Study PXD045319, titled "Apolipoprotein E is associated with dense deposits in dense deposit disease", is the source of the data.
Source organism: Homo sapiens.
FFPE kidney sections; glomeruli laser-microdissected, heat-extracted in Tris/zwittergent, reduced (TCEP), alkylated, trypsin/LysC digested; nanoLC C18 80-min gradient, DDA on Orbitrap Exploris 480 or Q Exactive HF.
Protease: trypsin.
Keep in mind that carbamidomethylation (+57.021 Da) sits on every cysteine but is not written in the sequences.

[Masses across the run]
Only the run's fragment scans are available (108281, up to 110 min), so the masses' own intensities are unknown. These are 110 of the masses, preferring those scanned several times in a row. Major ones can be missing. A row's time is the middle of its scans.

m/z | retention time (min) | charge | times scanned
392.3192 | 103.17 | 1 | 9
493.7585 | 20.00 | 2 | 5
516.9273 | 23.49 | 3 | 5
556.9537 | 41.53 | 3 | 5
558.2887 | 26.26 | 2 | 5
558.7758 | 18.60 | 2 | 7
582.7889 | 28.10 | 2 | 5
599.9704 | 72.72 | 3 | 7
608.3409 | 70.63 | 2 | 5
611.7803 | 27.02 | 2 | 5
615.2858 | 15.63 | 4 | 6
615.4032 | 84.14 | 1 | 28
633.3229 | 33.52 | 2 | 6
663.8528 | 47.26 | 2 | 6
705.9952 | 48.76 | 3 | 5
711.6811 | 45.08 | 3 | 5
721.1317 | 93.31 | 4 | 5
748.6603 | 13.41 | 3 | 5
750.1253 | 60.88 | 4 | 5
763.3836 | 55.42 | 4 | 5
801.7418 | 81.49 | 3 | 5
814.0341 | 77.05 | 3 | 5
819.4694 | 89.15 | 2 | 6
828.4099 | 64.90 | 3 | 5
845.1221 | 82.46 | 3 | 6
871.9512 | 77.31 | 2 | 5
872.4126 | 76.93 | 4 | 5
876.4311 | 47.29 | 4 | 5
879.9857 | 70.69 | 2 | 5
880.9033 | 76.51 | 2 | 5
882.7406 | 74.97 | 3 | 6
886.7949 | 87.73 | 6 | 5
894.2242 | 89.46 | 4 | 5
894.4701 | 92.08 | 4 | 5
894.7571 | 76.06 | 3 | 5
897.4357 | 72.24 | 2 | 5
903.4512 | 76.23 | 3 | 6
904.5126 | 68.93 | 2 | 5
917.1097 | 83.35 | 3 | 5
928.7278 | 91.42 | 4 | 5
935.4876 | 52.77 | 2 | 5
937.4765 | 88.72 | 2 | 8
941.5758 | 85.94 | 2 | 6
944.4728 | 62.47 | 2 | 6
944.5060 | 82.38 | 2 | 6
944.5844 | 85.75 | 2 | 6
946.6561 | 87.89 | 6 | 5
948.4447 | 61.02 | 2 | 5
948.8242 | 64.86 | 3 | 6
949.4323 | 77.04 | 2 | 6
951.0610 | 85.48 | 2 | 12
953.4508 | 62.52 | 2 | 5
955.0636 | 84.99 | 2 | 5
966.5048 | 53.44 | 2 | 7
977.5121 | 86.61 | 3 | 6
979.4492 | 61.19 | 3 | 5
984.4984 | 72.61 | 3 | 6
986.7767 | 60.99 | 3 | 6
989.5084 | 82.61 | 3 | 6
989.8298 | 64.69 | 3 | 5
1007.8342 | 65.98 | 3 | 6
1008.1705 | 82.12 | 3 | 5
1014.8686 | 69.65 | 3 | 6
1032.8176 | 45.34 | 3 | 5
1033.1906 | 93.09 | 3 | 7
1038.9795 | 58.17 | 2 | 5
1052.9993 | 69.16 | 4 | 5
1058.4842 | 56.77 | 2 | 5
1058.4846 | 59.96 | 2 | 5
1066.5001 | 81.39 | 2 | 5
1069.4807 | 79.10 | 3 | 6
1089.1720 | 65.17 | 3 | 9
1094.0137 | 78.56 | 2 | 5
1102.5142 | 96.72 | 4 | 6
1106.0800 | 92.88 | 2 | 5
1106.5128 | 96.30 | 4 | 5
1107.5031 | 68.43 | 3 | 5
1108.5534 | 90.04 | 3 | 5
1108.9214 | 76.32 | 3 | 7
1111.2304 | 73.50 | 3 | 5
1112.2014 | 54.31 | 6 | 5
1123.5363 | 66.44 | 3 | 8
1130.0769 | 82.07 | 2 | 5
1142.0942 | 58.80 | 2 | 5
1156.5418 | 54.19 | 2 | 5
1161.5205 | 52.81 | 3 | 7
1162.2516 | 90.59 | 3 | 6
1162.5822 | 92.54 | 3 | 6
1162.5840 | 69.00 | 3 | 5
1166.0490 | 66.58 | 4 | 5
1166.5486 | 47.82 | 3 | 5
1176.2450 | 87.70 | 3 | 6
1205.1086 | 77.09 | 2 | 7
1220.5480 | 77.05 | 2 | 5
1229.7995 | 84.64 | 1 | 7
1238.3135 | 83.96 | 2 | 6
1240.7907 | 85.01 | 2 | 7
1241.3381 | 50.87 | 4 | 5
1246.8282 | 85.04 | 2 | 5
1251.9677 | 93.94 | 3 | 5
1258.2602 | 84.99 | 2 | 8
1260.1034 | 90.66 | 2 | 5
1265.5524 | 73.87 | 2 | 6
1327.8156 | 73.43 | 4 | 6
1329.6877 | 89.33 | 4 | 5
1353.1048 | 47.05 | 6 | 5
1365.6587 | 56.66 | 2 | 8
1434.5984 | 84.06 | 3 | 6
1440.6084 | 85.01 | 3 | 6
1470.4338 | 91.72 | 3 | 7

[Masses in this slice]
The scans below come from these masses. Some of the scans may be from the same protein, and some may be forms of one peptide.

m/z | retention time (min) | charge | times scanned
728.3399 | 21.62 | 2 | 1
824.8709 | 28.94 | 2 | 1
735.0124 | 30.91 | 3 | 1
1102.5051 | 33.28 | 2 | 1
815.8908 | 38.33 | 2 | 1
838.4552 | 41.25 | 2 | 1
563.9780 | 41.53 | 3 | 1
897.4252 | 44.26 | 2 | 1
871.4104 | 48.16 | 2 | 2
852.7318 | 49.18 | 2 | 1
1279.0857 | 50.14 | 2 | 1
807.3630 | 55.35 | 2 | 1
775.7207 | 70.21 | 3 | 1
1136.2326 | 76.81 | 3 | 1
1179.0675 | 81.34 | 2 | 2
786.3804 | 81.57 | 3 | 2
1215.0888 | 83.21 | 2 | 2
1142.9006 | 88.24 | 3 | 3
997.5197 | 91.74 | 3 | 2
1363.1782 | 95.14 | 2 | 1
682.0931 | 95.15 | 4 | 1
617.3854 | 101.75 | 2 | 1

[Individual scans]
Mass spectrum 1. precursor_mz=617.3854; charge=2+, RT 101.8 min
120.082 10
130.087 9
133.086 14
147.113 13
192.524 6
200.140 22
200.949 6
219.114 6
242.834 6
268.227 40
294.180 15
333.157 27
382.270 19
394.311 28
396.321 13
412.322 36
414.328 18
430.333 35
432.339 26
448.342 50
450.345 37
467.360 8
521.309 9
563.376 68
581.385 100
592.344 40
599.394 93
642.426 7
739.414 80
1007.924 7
Sequence: [Myristoyl]-GNIFANLFK (85%)
Source protein: ADP-ribosylation factor 1 (ARF1, P84077)
Fragment matches:
imm. F 120.082
y1-NH3 130.087
y1 147.113
b1 268.227
y2 294.180
int(FAN) 333.157
b2 382.270
a3 467.360
y4 521.309
y5 592.344
b4 642.426
y6 739.414

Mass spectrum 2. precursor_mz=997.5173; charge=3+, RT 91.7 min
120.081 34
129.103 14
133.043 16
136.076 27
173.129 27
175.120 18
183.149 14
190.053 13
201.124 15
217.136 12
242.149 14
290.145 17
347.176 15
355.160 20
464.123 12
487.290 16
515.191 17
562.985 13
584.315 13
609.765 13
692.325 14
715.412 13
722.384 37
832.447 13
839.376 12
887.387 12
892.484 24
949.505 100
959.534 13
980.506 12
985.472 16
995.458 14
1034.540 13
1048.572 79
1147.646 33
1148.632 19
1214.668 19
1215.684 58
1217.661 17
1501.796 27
Sequence: LMEPIYLVEIQCPEQVVGGIYGVLN[Deamidated]R (90%)
Source protein: Elongation factor 2 (EEF2, P13639)
Fragment matches:
imm. C(cam) 133.043
imm. Y 136.076
y1 175.120
a2 217.136
int(IQ) 242.149
y2 290.145
int(PEQ) 355.160
int(PIYL) 487.290
int(QCPE) 515.191
b5 584.315
y6 722.384
y8 892.484
y9 949.505
b8 959.534
y10 1048.572
y11 1147.646
y14 1501.796

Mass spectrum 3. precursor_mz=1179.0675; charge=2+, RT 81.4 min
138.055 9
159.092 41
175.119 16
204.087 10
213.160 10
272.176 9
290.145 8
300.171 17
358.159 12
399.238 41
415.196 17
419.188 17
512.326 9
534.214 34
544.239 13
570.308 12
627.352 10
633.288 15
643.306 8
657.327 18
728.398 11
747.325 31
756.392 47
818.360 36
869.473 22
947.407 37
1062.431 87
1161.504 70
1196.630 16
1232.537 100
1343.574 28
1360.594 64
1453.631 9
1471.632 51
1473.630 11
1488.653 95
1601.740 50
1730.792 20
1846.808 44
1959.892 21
Sequence: EKQLQELQQQQEEEER[Deamidated]QR (35%); else EKQLQELQQQQ[Deamidated]EEEERQR (20%); else EKQLQELQQQ[Deamidated]QEEEERQR (15%); else EKQLQELQQQQEEEERQ[Deamidated]R (5%)
Source protein: Nitric oxide-associated protein 1 (NOA1, Q8NC60), if the peptide is right
Fragment matches for the leading candidate:
y1 175.119
b5 627.352
b6 756.392
b7 869.473
y9 1232.537
y10-NH3 1343.574
y10 1360.594
y11-NH3 1471.632
y11 1488.653
y12 1601.740
y13 1730.792

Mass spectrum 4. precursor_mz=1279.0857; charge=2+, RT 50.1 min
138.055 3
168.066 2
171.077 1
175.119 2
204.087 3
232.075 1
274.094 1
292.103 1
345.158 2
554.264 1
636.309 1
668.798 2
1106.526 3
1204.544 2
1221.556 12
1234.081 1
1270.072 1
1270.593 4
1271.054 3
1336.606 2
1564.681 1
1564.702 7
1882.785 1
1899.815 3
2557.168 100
Sequence: ACLISLGYDVEN[Deamidated]DRQGEAEFNR (90%)
Source protein: Alpha-actinin-4 (ACTN4, O43707)
Fragment matches:
y1 175.119
b2 232.075
b3 345.158
y5 636.309
y11^2 668.798
y9 1106.526
y10-NH3 1204.544
y10 1221.556
precursor-H2O^2 1270.072
b12 1336.606
y13 1564.702
y16-NH3 1882.785
y16 1899.815
precursor 2557.168

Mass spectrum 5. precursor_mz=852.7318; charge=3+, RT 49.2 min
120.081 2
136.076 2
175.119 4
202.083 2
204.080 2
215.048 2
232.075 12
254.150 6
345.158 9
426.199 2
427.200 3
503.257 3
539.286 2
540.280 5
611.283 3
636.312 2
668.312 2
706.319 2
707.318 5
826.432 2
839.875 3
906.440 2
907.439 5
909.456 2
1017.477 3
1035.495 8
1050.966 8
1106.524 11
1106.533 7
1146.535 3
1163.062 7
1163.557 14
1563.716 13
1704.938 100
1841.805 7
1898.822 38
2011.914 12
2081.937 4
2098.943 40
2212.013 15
Against scan 4, the neutral mass is about 0.98 Da lighter. Shared peaks include that scan's b2, b3, y1, y5 and y9. Shifted by that mass, divided by the ion's charge: that scan's y11^2 to 668.312, y13 to 1563.716, y16 to 1898.822.
Sequence: ACLISLGYDVENDRQGEAEFNR (99%)
Source protein: Alpha-actinin-4 (ACTN4, O43707)
Fragment matches:
imm. F 120.081
imm. Y 136.076
y1 175.119
a2 204.080
b2 232.075
b3 345.158
y10^2 611.283
y5 636.312
y11^2 668.312
y14^2 839.875
y19^2 1106.524
y9 1106.533
y20^2 1163.062
y20^2 isotope 1163.557
y13 1563.716
y15 1841.805
y16 1898.822
y17 2011.914
y18 2098.943
y19 2212.013

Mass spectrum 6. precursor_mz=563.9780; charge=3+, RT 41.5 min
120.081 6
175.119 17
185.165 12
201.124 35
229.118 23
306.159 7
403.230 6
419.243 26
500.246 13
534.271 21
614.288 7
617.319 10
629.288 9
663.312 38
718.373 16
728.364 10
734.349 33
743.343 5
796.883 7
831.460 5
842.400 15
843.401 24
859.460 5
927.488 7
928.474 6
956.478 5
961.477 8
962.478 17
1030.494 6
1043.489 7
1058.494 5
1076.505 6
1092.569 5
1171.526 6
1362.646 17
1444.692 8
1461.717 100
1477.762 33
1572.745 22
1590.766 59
Sequence: no peptide assigned

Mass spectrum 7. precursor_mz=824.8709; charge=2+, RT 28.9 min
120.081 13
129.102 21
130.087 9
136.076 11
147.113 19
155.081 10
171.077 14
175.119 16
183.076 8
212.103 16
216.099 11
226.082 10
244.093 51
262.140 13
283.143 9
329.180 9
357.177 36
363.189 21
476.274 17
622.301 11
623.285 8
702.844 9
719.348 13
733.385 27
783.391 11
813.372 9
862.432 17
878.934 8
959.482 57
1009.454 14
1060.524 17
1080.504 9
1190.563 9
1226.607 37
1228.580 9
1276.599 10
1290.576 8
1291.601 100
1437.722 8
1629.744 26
Sequence: QDLPNAM[Oxidation]N[Deamidated]AAEITDK picked at isotope +1 (50%); else QDLPN[Deamidated]AM[Oxidation]N[Deamidated]AAEITDK (35%)
Source protein: ADP-ribosylation factor 1 (ARF1, P84077) (or a close relative)
Fragment matches for the leading candidate:
y1-H2O 129.102
y1-NH3 130.087
y1 147.113
int(PN) 212.103
a2 216.099
b2-H2O 226.082
b2 244.093
y2 262.140
int(PNA) 283.143
a3 329.180
b3 357.177
y3 363.189
y4 476.274
y13^2 702.844
y8 862.432
y9 1009.454
y10 1080.504
y12 1291.601

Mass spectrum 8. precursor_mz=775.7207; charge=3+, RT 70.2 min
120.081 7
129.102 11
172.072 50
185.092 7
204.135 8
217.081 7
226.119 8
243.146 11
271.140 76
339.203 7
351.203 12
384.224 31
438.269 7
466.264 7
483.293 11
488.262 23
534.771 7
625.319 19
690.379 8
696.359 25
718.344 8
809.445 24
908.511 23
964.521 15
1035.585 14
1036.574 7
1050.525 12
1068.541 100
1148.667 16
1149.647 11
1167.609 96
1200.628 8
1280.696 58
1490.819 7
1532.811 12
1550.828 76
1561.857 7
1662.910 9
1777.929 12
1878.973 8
Sequence: ETTDTDTADQVIASFKVLAGDK (90%)
Source protein: Alpha-actinin-4 (ACTN4, O43707)
Fragment matches:
imm. F 120.081
y1-H2O 129.102
y10 1035.585
y11 1148.667
y14 1490.819
y15 1561.857
y16 1662.910
y17 1777.929
y18 1878.973

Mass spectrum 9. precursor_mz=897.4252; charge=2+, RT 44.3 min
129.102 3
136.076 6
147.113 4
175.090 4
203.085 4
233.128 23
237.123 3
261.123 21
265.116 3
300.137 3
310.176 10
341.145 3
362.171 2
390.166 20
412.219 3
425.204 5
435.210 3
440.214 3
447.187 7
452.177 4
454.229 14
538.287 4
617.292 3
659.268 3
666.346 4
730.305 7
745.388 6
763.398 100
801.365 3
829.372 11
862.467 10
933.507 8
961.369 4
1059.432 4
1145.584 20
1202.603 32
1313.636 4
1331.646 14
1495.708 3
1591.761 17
Sequence: MAPYQ[Deamidated]GPDAVPGALDYK (99%)
Source protein: Alpha-actinin-4 (ACTN4, O43707)
Fragment matches:
y1-H2O 129.102
imm. Y 136.076
y1 147.113
a2 175.090
b2 203.085
int(PY-CO) 233.128
int(PY) 261.123
b3 300.137
y2 310.176
int(GPDA) 341.145
int(PYQ[Deamidated]) 390.166
y3 425.204
int(PYQ[Deamidated]G) 447.187
int(PGALD) 454.229
y4 538.287
int(PGALDY) 617.292
int(PYQ[Deamidated]GPD) 659.268
y6 666.346
y7-H2O 745.388
y7 763.398
y8 862.467
y9 933.507
y11 1145.584
y12 1202.603
y13-H2O 1313.636
y13 1331.646
y15 1591.761

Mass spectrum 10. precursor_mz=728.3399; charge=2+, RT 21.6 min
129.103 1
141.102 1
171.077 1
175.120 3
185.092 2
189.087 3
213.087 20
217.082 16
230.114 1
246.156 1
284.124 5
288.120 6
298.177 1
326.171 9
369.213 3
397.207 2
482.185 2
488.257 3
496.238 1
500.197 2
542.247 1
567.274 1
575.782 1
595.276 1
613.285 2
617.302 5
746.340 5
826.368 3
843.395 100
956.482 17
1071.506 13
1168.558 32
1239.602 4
Sequence: TDAPDLPEENQAR (99%)
Source protein: Complement C5 (C5, P01031)
Fragment matches:
y1 175.120
int(PD-CO) 185.092
a2 189.087
int(PD) 213.087
b2 217.082
y2 246.156
int(DAP) 284.124
b3 288.120
int(PDL) 326.171
int(APDL) 397.207
b5-H2O 482.185
y4 488.257
b5 500.197
y10-H2O^2 575.782
b6-H2O 595.276
b6 613.285
y5 617.302
y6 746.340
y7-NH3 826.368
y7 843.395
y8 956.482
y9 1071.506
y10 1168.558
y11 1239.602

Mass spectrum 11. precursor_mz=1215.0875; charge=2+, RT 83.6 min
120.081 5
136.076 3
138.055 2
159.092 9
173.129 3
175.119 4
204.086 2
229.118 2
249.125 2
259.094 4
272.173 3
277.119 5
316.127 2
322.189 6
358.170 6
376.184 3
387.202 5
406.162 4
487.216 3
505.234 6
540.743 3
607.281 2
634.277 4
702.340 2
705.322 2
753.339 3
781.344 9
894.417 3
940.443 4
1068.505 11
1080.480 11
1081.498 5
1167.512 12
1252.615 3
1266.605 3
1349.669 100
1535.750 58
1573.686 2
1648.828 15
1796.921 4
Sequence: EFVEEFIWPAIQSSALYEDR (99%)
Source protein: Argininosuccinate synthase (ASS1, P00966)
Fragment matches:
imm. F 120.081
imm. Y 136.076
imm. W 159.092
y1 175.119
int(VE) 229.118
a2 249.125
int(EE) 259.094
b2 277.119
b3-H2O 358.170
b3 376.184
int(EEF) 406.162
b4-H2O 487.216
b4 505.234
b5 634.277
b6 781.344
b7 894.417
y8 940.443
y9 1068.505
y11 1252.615
y12 1349.669
y13 1535.750
y14 1648.828

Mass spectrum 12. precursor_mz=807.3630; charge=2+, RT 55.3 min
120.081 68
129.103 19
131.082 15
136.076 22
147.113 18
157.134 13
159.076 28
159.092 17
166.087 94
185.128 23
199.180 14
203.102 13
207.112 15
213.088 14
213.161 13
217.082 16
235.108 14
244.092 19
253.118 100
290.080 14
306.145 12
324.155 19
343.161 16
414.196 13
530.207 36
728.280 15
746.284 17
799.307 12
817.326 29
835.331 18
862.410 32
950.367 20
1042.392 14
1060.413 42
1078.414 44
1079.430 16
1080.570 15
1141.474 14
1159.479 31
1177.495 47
Sequence: ETTDTDTADQVIASF (99%)
Source protein: Alpha-actinin-4 (ACTN4, O43707)
Fragment matches:
imm. F 120.081
int(AS-CO) 131.082
int(IA-CO) 157.134
int(AS) 159.076
y1 166.087
int(IA) 185.128
a2 203.102
b2-H2O 213.088
int(VI) 213.161
int(TD) 217.082
y2-H2O 235.108
int(DQ) 244.092
y2 253.118
y3-H2O 306.145
y3 324.155
int(DQV) 343.161
int(ADQV) 414.196
b5-H2O 530.207
b7-H2O 746.284
b8-H2O 817.326
b8 835.331
b9 950.367
b10-H2O 1060.413
b10 1078.414
b11-H2O 1159.479
b11 1177.495

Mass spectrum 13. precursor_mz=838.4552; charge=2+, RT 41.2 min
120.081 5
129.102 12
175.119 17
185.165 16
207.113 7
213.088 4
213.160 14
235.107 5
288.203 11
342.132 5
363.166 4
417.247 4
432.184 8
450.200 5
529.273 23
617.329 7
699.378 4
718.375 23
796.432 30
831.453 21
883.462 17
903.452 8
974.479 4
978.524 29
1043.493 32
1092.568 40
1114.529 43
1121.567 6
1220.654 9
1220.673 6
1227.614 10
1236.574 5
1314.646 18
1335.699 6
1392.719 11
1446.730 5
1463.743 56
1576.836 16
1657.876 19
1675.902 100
Sequence: VLAGDKNFITAEELR (99%)
Source protein: Alpha-actinin-4 (ACTN4, O43707)
Fragment matches:
imm. F 120.081
y1 175.119
a2 185.165
b2 213.160
y2 288.203
y3 417.247
y5 617.329
y6 718.375
y7 831.453
y8 978.524
y9 1092.568
y10 1220.654
y11 1335.699
y12 1392.719
y13-NH3 1446.730
y13 1463.743
y14 1576.836
precursor 1675.902
Apparently also in the isolation window: SFQSLACSPGLPAADR (2+), giving b2 235.107, b3 363.166, b4 450.200, y5 529.273, y7 699.378, y8 796.432, y9 883.462, y10 1043.493, y11 1114.529, y12 1227.614, y13 1314.646

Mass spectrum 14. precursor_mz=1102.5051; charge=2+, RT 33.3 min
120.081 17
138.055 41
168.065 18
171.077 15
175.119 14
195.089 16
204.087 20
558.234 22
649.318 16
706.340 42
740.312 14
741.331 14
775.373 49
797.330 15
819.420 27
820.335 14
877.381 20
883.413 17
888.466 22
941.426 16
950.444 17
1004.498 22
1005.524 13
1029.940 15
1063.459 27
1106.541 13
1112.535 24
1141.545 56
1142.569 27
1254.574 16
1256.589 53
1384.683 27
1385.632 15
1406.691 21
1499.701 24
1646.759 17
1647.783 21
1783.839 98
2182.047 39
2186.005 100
Sequence: ASFN[Deamidated]HFDKDHGGALGPEEFK (90%)
Source protein: Alpha-actinin-4 (ACTN4, O43707)
Fragment matches:
imm. F 120.081
int(HG) 195.089
b5 558.234
y5 649.318
y6 706.340
b14-NH3^2 741.331
y7 819.420
b7 820.335
y16-H2O^2 883.413
y17-NH3^2 941.426
y10 1004.498
b9 1063.459
y11 1141.545
y12 1256.589
y13 1384.683
y14 1499.701
y15 1646.759
y16 1783.839

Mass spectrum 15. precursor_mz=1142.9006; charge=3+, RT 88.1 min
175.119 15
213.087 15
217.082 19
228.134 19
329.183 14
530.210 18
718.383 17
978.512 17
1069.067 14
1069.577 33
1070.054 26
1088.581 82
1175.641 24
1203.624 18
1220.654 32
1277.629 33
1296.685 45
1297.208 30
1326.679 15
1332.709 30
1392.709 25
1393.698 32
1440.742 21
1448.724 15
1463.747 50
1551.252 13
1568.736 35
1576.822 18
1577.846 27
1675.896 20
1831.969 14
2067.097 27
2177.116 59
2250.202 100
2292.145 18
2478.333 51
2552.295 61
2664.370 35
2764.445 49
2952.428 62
Sequence: ETTDTDTADQVIASFK[Formyl]VLAGDKNFITAEELR (30%); else ETTDTDTADQVIAS[Formyl]FKVLAGDKNFITAEELR (5%)
Source protein: Alpha-actinin-4 (ACTN4, O43707), if the peptide is right
Fragment matches for the leading candidate:
y1 175.119
b2-H2O 213.087
b5-H2O 530.210
y6 718.383
y8 978.512
y19^2 1069.067
y19^2 isotope 1069.577
y10-NH3 1203.624
y10 1220.654
y23^2 1296.685
y12 1392.709
y13 1463.747
y14 1576.822
y15 1675.896
y16 1831.969
y20 2250.202
y25 2764.445

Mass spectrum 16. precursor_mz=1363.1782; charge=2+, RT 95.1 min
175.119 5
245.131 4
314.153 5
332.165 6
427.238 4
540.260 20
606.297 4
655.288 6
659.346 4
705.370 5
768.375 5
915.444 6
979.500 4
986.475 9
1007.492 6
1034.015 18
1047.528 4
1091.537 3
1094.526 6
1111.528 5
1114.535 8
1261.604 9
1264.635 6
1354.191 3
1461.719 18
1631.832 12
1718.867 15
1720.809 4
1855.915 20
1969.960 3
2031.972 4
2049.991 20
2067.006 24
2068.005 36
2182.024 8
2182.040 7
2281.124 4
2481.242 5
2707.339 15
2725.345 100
Sequence: IMSLVDPNHSGLVTFQAFIDFMSR (99%)
Source protein: Alpha-actinin-4 (ACTN4, O43707)
Fragment matches:
y1 175.119
b2 245.131
b3-H2O 314.153
b3 332.165
b4-H2O 427.238
y4 540.260
int(PNHSGL) 606.297
y5 655.288
b6 659.346
y6 768.375
y7 915.444
b18^2 979.500
y8 986.475
b9 1007.492
y18^2 1034.015
y19^2 1091.537
b10 1094.526
y9 1114.535
y10 1261.604
b12 1264.635
precursor-H2O^2 1354.191
y12 1461.719
y14 1631.832
y15 1718.867
y16 1855.915
y17 1969.960
y18-NH3 2049.991
y18 2067.006
y18 isotope 2068.005
y19 2182.040
y20 2281.124
y22 2481.242
precursor 2725.345

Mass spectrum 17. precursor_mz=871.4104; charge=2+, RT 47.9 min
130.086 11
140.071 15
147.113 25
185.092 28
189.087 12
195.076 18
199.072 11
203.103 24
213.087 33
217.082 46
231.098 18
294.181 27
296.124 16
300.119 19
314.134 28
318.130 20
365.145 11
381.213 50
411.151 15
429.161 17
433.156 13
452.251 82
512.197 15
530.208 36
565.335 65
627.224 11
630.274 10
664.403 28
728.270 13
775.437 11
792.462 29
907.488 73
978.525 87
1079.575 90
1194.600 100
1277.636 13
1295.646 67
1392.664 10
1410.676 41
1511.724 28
Against scan 12, the neutral mass is about 128.09 Da heavier. Moved by the same mass: that scan's y1 to 294.181 (y2 here), y2 to 381.213 (y3 here), y3 to 452.251 (y4 here).
Sequence: ETTDTDTADQVIASFK (99%)
Source protein: Alpha-actinin-4 (ACTN4, O43707)
Fragment matches:
y1-NH3 130.086
y1 147.113
int(TD-CO) 189.087
int(TD-H2O) 199.072
a2 203.103
b2-H2O 213.087
int(TD) 217.082
b2 231.098
y2 294.181
int(TTD-H2O) 300.119
b3-H2O 314.134
int(TTD) 318.130
y3 381.213
b4-H2O 429.161
int(TDTD) 433.156
y4 452.251
b5-H2O 530.208
y5 565.335
y6 664.403
y7-NH3 775.437
y7 792.462
y8 907.488
y9 978.525
y10 1079.575
y11 1194.600
y12-H2O 1277.636
y12 1295.646
y13-H2O 1392.664
y13 1410.676
y14 1511.724

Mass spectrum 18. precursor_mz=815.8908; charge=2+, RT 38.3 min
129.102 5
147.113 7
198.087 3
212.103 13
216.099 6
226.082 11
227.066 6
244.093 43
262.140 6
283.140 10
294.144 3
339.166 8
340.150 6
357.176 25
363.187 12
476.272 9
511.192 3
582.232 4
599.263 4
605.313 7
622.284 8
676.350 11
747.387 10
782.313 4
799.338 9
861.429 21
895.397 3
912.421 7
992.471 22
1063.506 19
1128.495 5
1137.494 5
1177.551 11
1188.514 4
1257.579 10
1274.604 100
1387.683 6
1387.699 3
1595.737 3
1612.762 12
Sequence: QDLPNAMNAAEITDK (99%)
Source protein: ADP-ribosylation factor 1 (ARF1, P84077) (or a close relative)
Fragment matches:
y1-H2O 129.102
y1 147.113
int(PN) 212.103
a2 216.099
b2-H2O 226.082
b2-NH3 227.066
b2 244.093
y2 262.140
int(PNA) 283.140
b3-H2O 339.166
b3-NH3 340.150
b3 357.176
y3 363.187
y4 476.272
int(PNAMNA) 599.263
y5 605.313
b6-NH3 622.284
y6 676.350
y7 747.387
y8 861.429
y9 992.471
y10 1063.506
b11-H2O 1137.494
y11 1177.551
y12-NH3 1257.579
y12 1274.604
y13 1387.683

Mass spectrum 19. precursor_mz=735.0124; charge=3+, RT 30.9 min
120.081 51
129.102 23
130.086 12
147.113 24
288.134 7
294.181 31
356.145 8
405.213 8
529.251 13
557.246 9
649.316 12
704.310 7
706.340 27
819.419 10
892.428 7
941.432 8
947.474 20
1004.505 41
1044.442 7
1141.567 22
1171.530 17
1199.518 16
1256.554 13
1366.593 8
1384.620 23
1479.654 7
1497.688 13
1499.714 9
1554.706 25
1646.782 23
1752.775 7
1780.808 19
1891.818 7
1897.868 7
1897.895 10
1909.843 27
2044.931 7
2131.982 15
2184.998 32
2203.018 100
Relative to scan 14, this peptide measures about 0.98 Da lighter. Shared peaks include that scan's y5, y6, y7, y10, y11, y14 and y15. Shifted by that mass: that scan's b5 to 557.246.
Sequence: ASFNHFDKDHGGALGPEEFK (99%)
Source protein: Alpha-actinin-4 (ACTN4, O43707)
Fragment matches:
imm. F 120.081
y1-H2O 129.102
y1-NH3 130.086
y1 147.113
b3-H2O 288.134
y2 294.181
int(PEE) 356.145
y3-H2O 405.213
a5 529.251
b5 557.246
y5 649.316
b6 704.310
y6 706.340
y7 819.419
y16^2 892.428
y9 947.474
y10 1004.505
b9-H2O 1044.442
y11 1141.567
a10 1171.530
b10 1199.518
b11 1256.554
b13-H2O 1366.593
b13 1384.620
b14-H2O 1479.654
b14 1497.688
y14 1499.714
b15 1554.706
y15 1646.782
b17 1780.808
b18-H2O 1891.818
y17 1897.895
b18 1909.843
y18 2044.931
y19 2131.982
precursor 2203.018

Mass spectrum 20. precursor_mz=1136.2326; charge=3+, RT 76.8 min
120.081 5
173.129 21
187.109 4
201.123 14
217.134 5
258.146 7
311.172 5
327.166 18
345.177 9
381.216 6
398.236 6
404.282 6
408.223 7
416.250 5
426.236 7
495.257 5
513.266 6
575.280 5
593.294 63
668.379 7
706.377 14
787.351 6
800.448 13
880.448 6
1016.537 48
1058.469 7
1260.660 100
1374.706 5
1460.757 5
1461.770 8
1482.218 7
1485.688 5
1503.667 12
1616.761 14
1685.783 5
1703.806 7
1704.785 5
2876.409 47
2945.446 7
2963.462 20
Sequence: SLGSVSPSSSGFSSPHSGSTISIPFPNVLPDFSK (90%)
Source protein: Tensin-3 (TNS3, Q68CZ2)
Fragment matches:
imm. F 120.081
a2 173.129
int(SV) 187.109
b2 201.123
b3 258.146
int(PNV) 311.172
b4-H2O 327.166
b4 345.177
y3 381.216
b5-H2O 426.236
b6-H2O 513.266
y5-H2O 575.280
y5 593.294
int(PFPNVL) 668.379
y6 706.377
y9 1016.537
y11 1260.660
y13 1460.757
y13 isotope 1461.770
y29^2 1482.218
y28 2876.409
y29-H2O 2945.446
y29 2963.462

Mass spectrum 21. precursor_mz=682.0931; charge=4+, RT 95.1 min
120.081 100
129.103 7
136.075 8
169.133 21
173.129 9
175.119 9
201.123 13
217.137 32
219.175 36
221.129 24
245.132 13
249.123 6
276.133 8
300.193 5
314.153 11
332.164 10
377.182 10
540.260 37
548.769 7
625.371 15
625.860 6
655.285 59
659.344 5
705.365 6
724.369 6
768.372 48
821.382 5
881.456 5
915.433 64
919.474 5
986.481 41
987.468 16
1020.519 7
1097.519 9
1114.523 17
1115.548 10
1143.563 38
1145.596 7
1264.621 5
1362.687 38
The same neutral mass as scan 16, at another charge and at about the same time. Shared peaks include that scan's b12, y1, y4, y5, y6, y7, y8 and y9.
Sequence: IMSLVDPNHSGLVTFQAFIDFMSR (90%)
Source protein: Alpha-actinin-4 (ACTN4, O43707)
Fragment matches:
imm. F 120.081
int(SL-CO) 173.129
y1 175.119
int(SL) 201.123
a2 217.137
int(TF-CO) 221.129
b2 245.132
int(TF) 249.123
int(FQ) 276.133
int(SLV) 300.193
b3-H2O 314.153
b3 332.164
int(TFQ) 377.182
y4 540.260
y9-H2O^2 548.769
y5 655.285
b6 659.344
b14-NH3^2 724.369
y6 768.372
y7 915.433
y8 986.481
y9-NH3 1097.519
y9 1114.523
b12 1264.621

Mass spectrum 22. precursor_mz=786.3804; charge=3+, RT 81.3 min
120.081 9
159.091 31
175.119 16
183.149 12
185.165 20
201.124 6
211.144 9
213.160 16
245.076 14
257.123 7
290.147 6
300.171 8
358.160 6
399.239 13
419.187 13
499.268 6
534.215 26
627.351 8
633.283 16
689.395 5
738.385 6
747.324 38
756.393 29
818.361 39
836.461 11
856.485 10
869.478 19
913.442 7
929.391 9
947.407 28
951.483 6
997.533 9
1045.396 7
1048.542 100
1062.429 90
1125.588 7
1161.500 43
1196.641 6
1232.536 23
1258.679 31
Sequence: EKQLQELQQQQEEEERQ[Deamidated]R (15%); else EKQLQELQQQQEEEER[Deamidated]QR (10%); else EKQLQELQQQQ[Deamidated]EEEERQR (10%); else EKQLQELQQQ[Deamidated]QEEEERQR (10%)
Source protein: Nitric oxide-associated protein 1 (NOA1, Q8NC60), if the peptide is right
Fragment matches for the leading candidate:
y1 175.119
b8^2 499.268
b5 627.351
b6-H2O 738.385
b6 756.393
b7 869.478
b8 997.533
b9 1125.588
y9 1232.536

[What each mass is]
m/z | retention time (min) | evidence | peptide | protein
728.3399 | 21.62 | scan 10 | TDAPDLPEENQAR | C5
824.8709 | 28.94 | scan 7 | QDLPNAM[Oxidation]N[Deamidated]AAEITDK picked at isotope +1 (uncertain) | ARF1 (or a close relative)
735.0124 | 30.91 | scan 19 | ASFNHFDKDHGGALGPEEFK | ACTN4
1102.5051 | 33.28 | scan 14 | ASFN[Deamidated]HFDKDHGGALGPEEFK | ACTN4
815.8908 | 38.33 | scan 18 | QDLPNAMNAAEITDK | ARF1 (or a close relative)
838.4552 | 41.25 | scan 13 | VLAGDKNFITAEELR | ACTN4
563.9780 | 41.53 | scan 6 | unassigned | -
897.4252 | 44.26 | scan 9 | MAPYQ[Deamidated]GPDAVPGALDYK | ACTN4
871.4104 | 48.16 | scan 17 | ETTDTDTADQVIASFK | ACTN4
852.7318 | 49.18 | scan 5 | ACLISLGYDVENDRQGEAEFNR | ACTN4
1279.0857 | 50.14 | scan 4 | ACLISLGYDVEN[Deamidated]DRQGEAEFNR | ACTN4
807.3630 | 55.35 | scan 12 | ETTDTDTADQVIASF | ACTN4
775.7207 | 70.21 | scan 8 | ETTDTDTADQVIASFKVLAGDK | ACTN4
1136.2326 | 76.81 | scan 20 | SLGSVSPSSSGFSSPHSGSTISIPFPNVLPDFSK | TNS3
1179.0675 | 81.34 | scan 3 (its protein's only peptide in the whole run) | EKQLQELQQQQEEEER[Deamidated]QR (only a guess) | NOA1, if the peptide is right (rests on one peptide)
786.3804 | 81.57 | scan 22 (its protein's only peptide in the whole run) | EKQLQELQQQQEEEERQ[Deamidated]R (only a guess) | NOA1, if the peptide is right (rests on one peptide)
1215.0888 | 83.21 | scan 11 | EFVEEFIWPAIQSSALYEDR | ASS1
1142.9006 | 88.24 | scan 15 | ETTDTDTADQVIASFK[Formyl]VLAGDKNFITAEELR (only a guess) | ACTN4, if the peptide is right
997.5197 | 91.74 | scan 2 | LMEPIYLVEIQCPEQVVGGIYGVLN[Deamidated]R | EEF2
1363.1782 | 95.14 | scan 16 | IMSLVDPNHSGLVTFQAFIDFMSR | ACTN4
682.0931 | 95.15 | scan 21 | IMSLVDPNHSGLVTFQAFIDFMSR | ACTN4
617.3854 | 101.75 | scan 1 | [Myristoyl]-GNIFANLFK | ARF1

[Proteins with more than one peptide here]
- Scans 1, 7 and 18: 2 peptides of ADP-ribosylation factor 1 (ARF1, P84077). These scans cover residues 2-10 and 128-142 of its 181 residues. 1 of the peptides could also come from a close relative.
- Scans 4, 5, 8, 9, 12, 13, 14, 16, 17, 19 and 21: 8 peptides of Alpha-actinin-4 (ACTN4, O43707). These scans cover residues 772-868 and 883-899 of its 911 residues. Scan 15 may belong here too.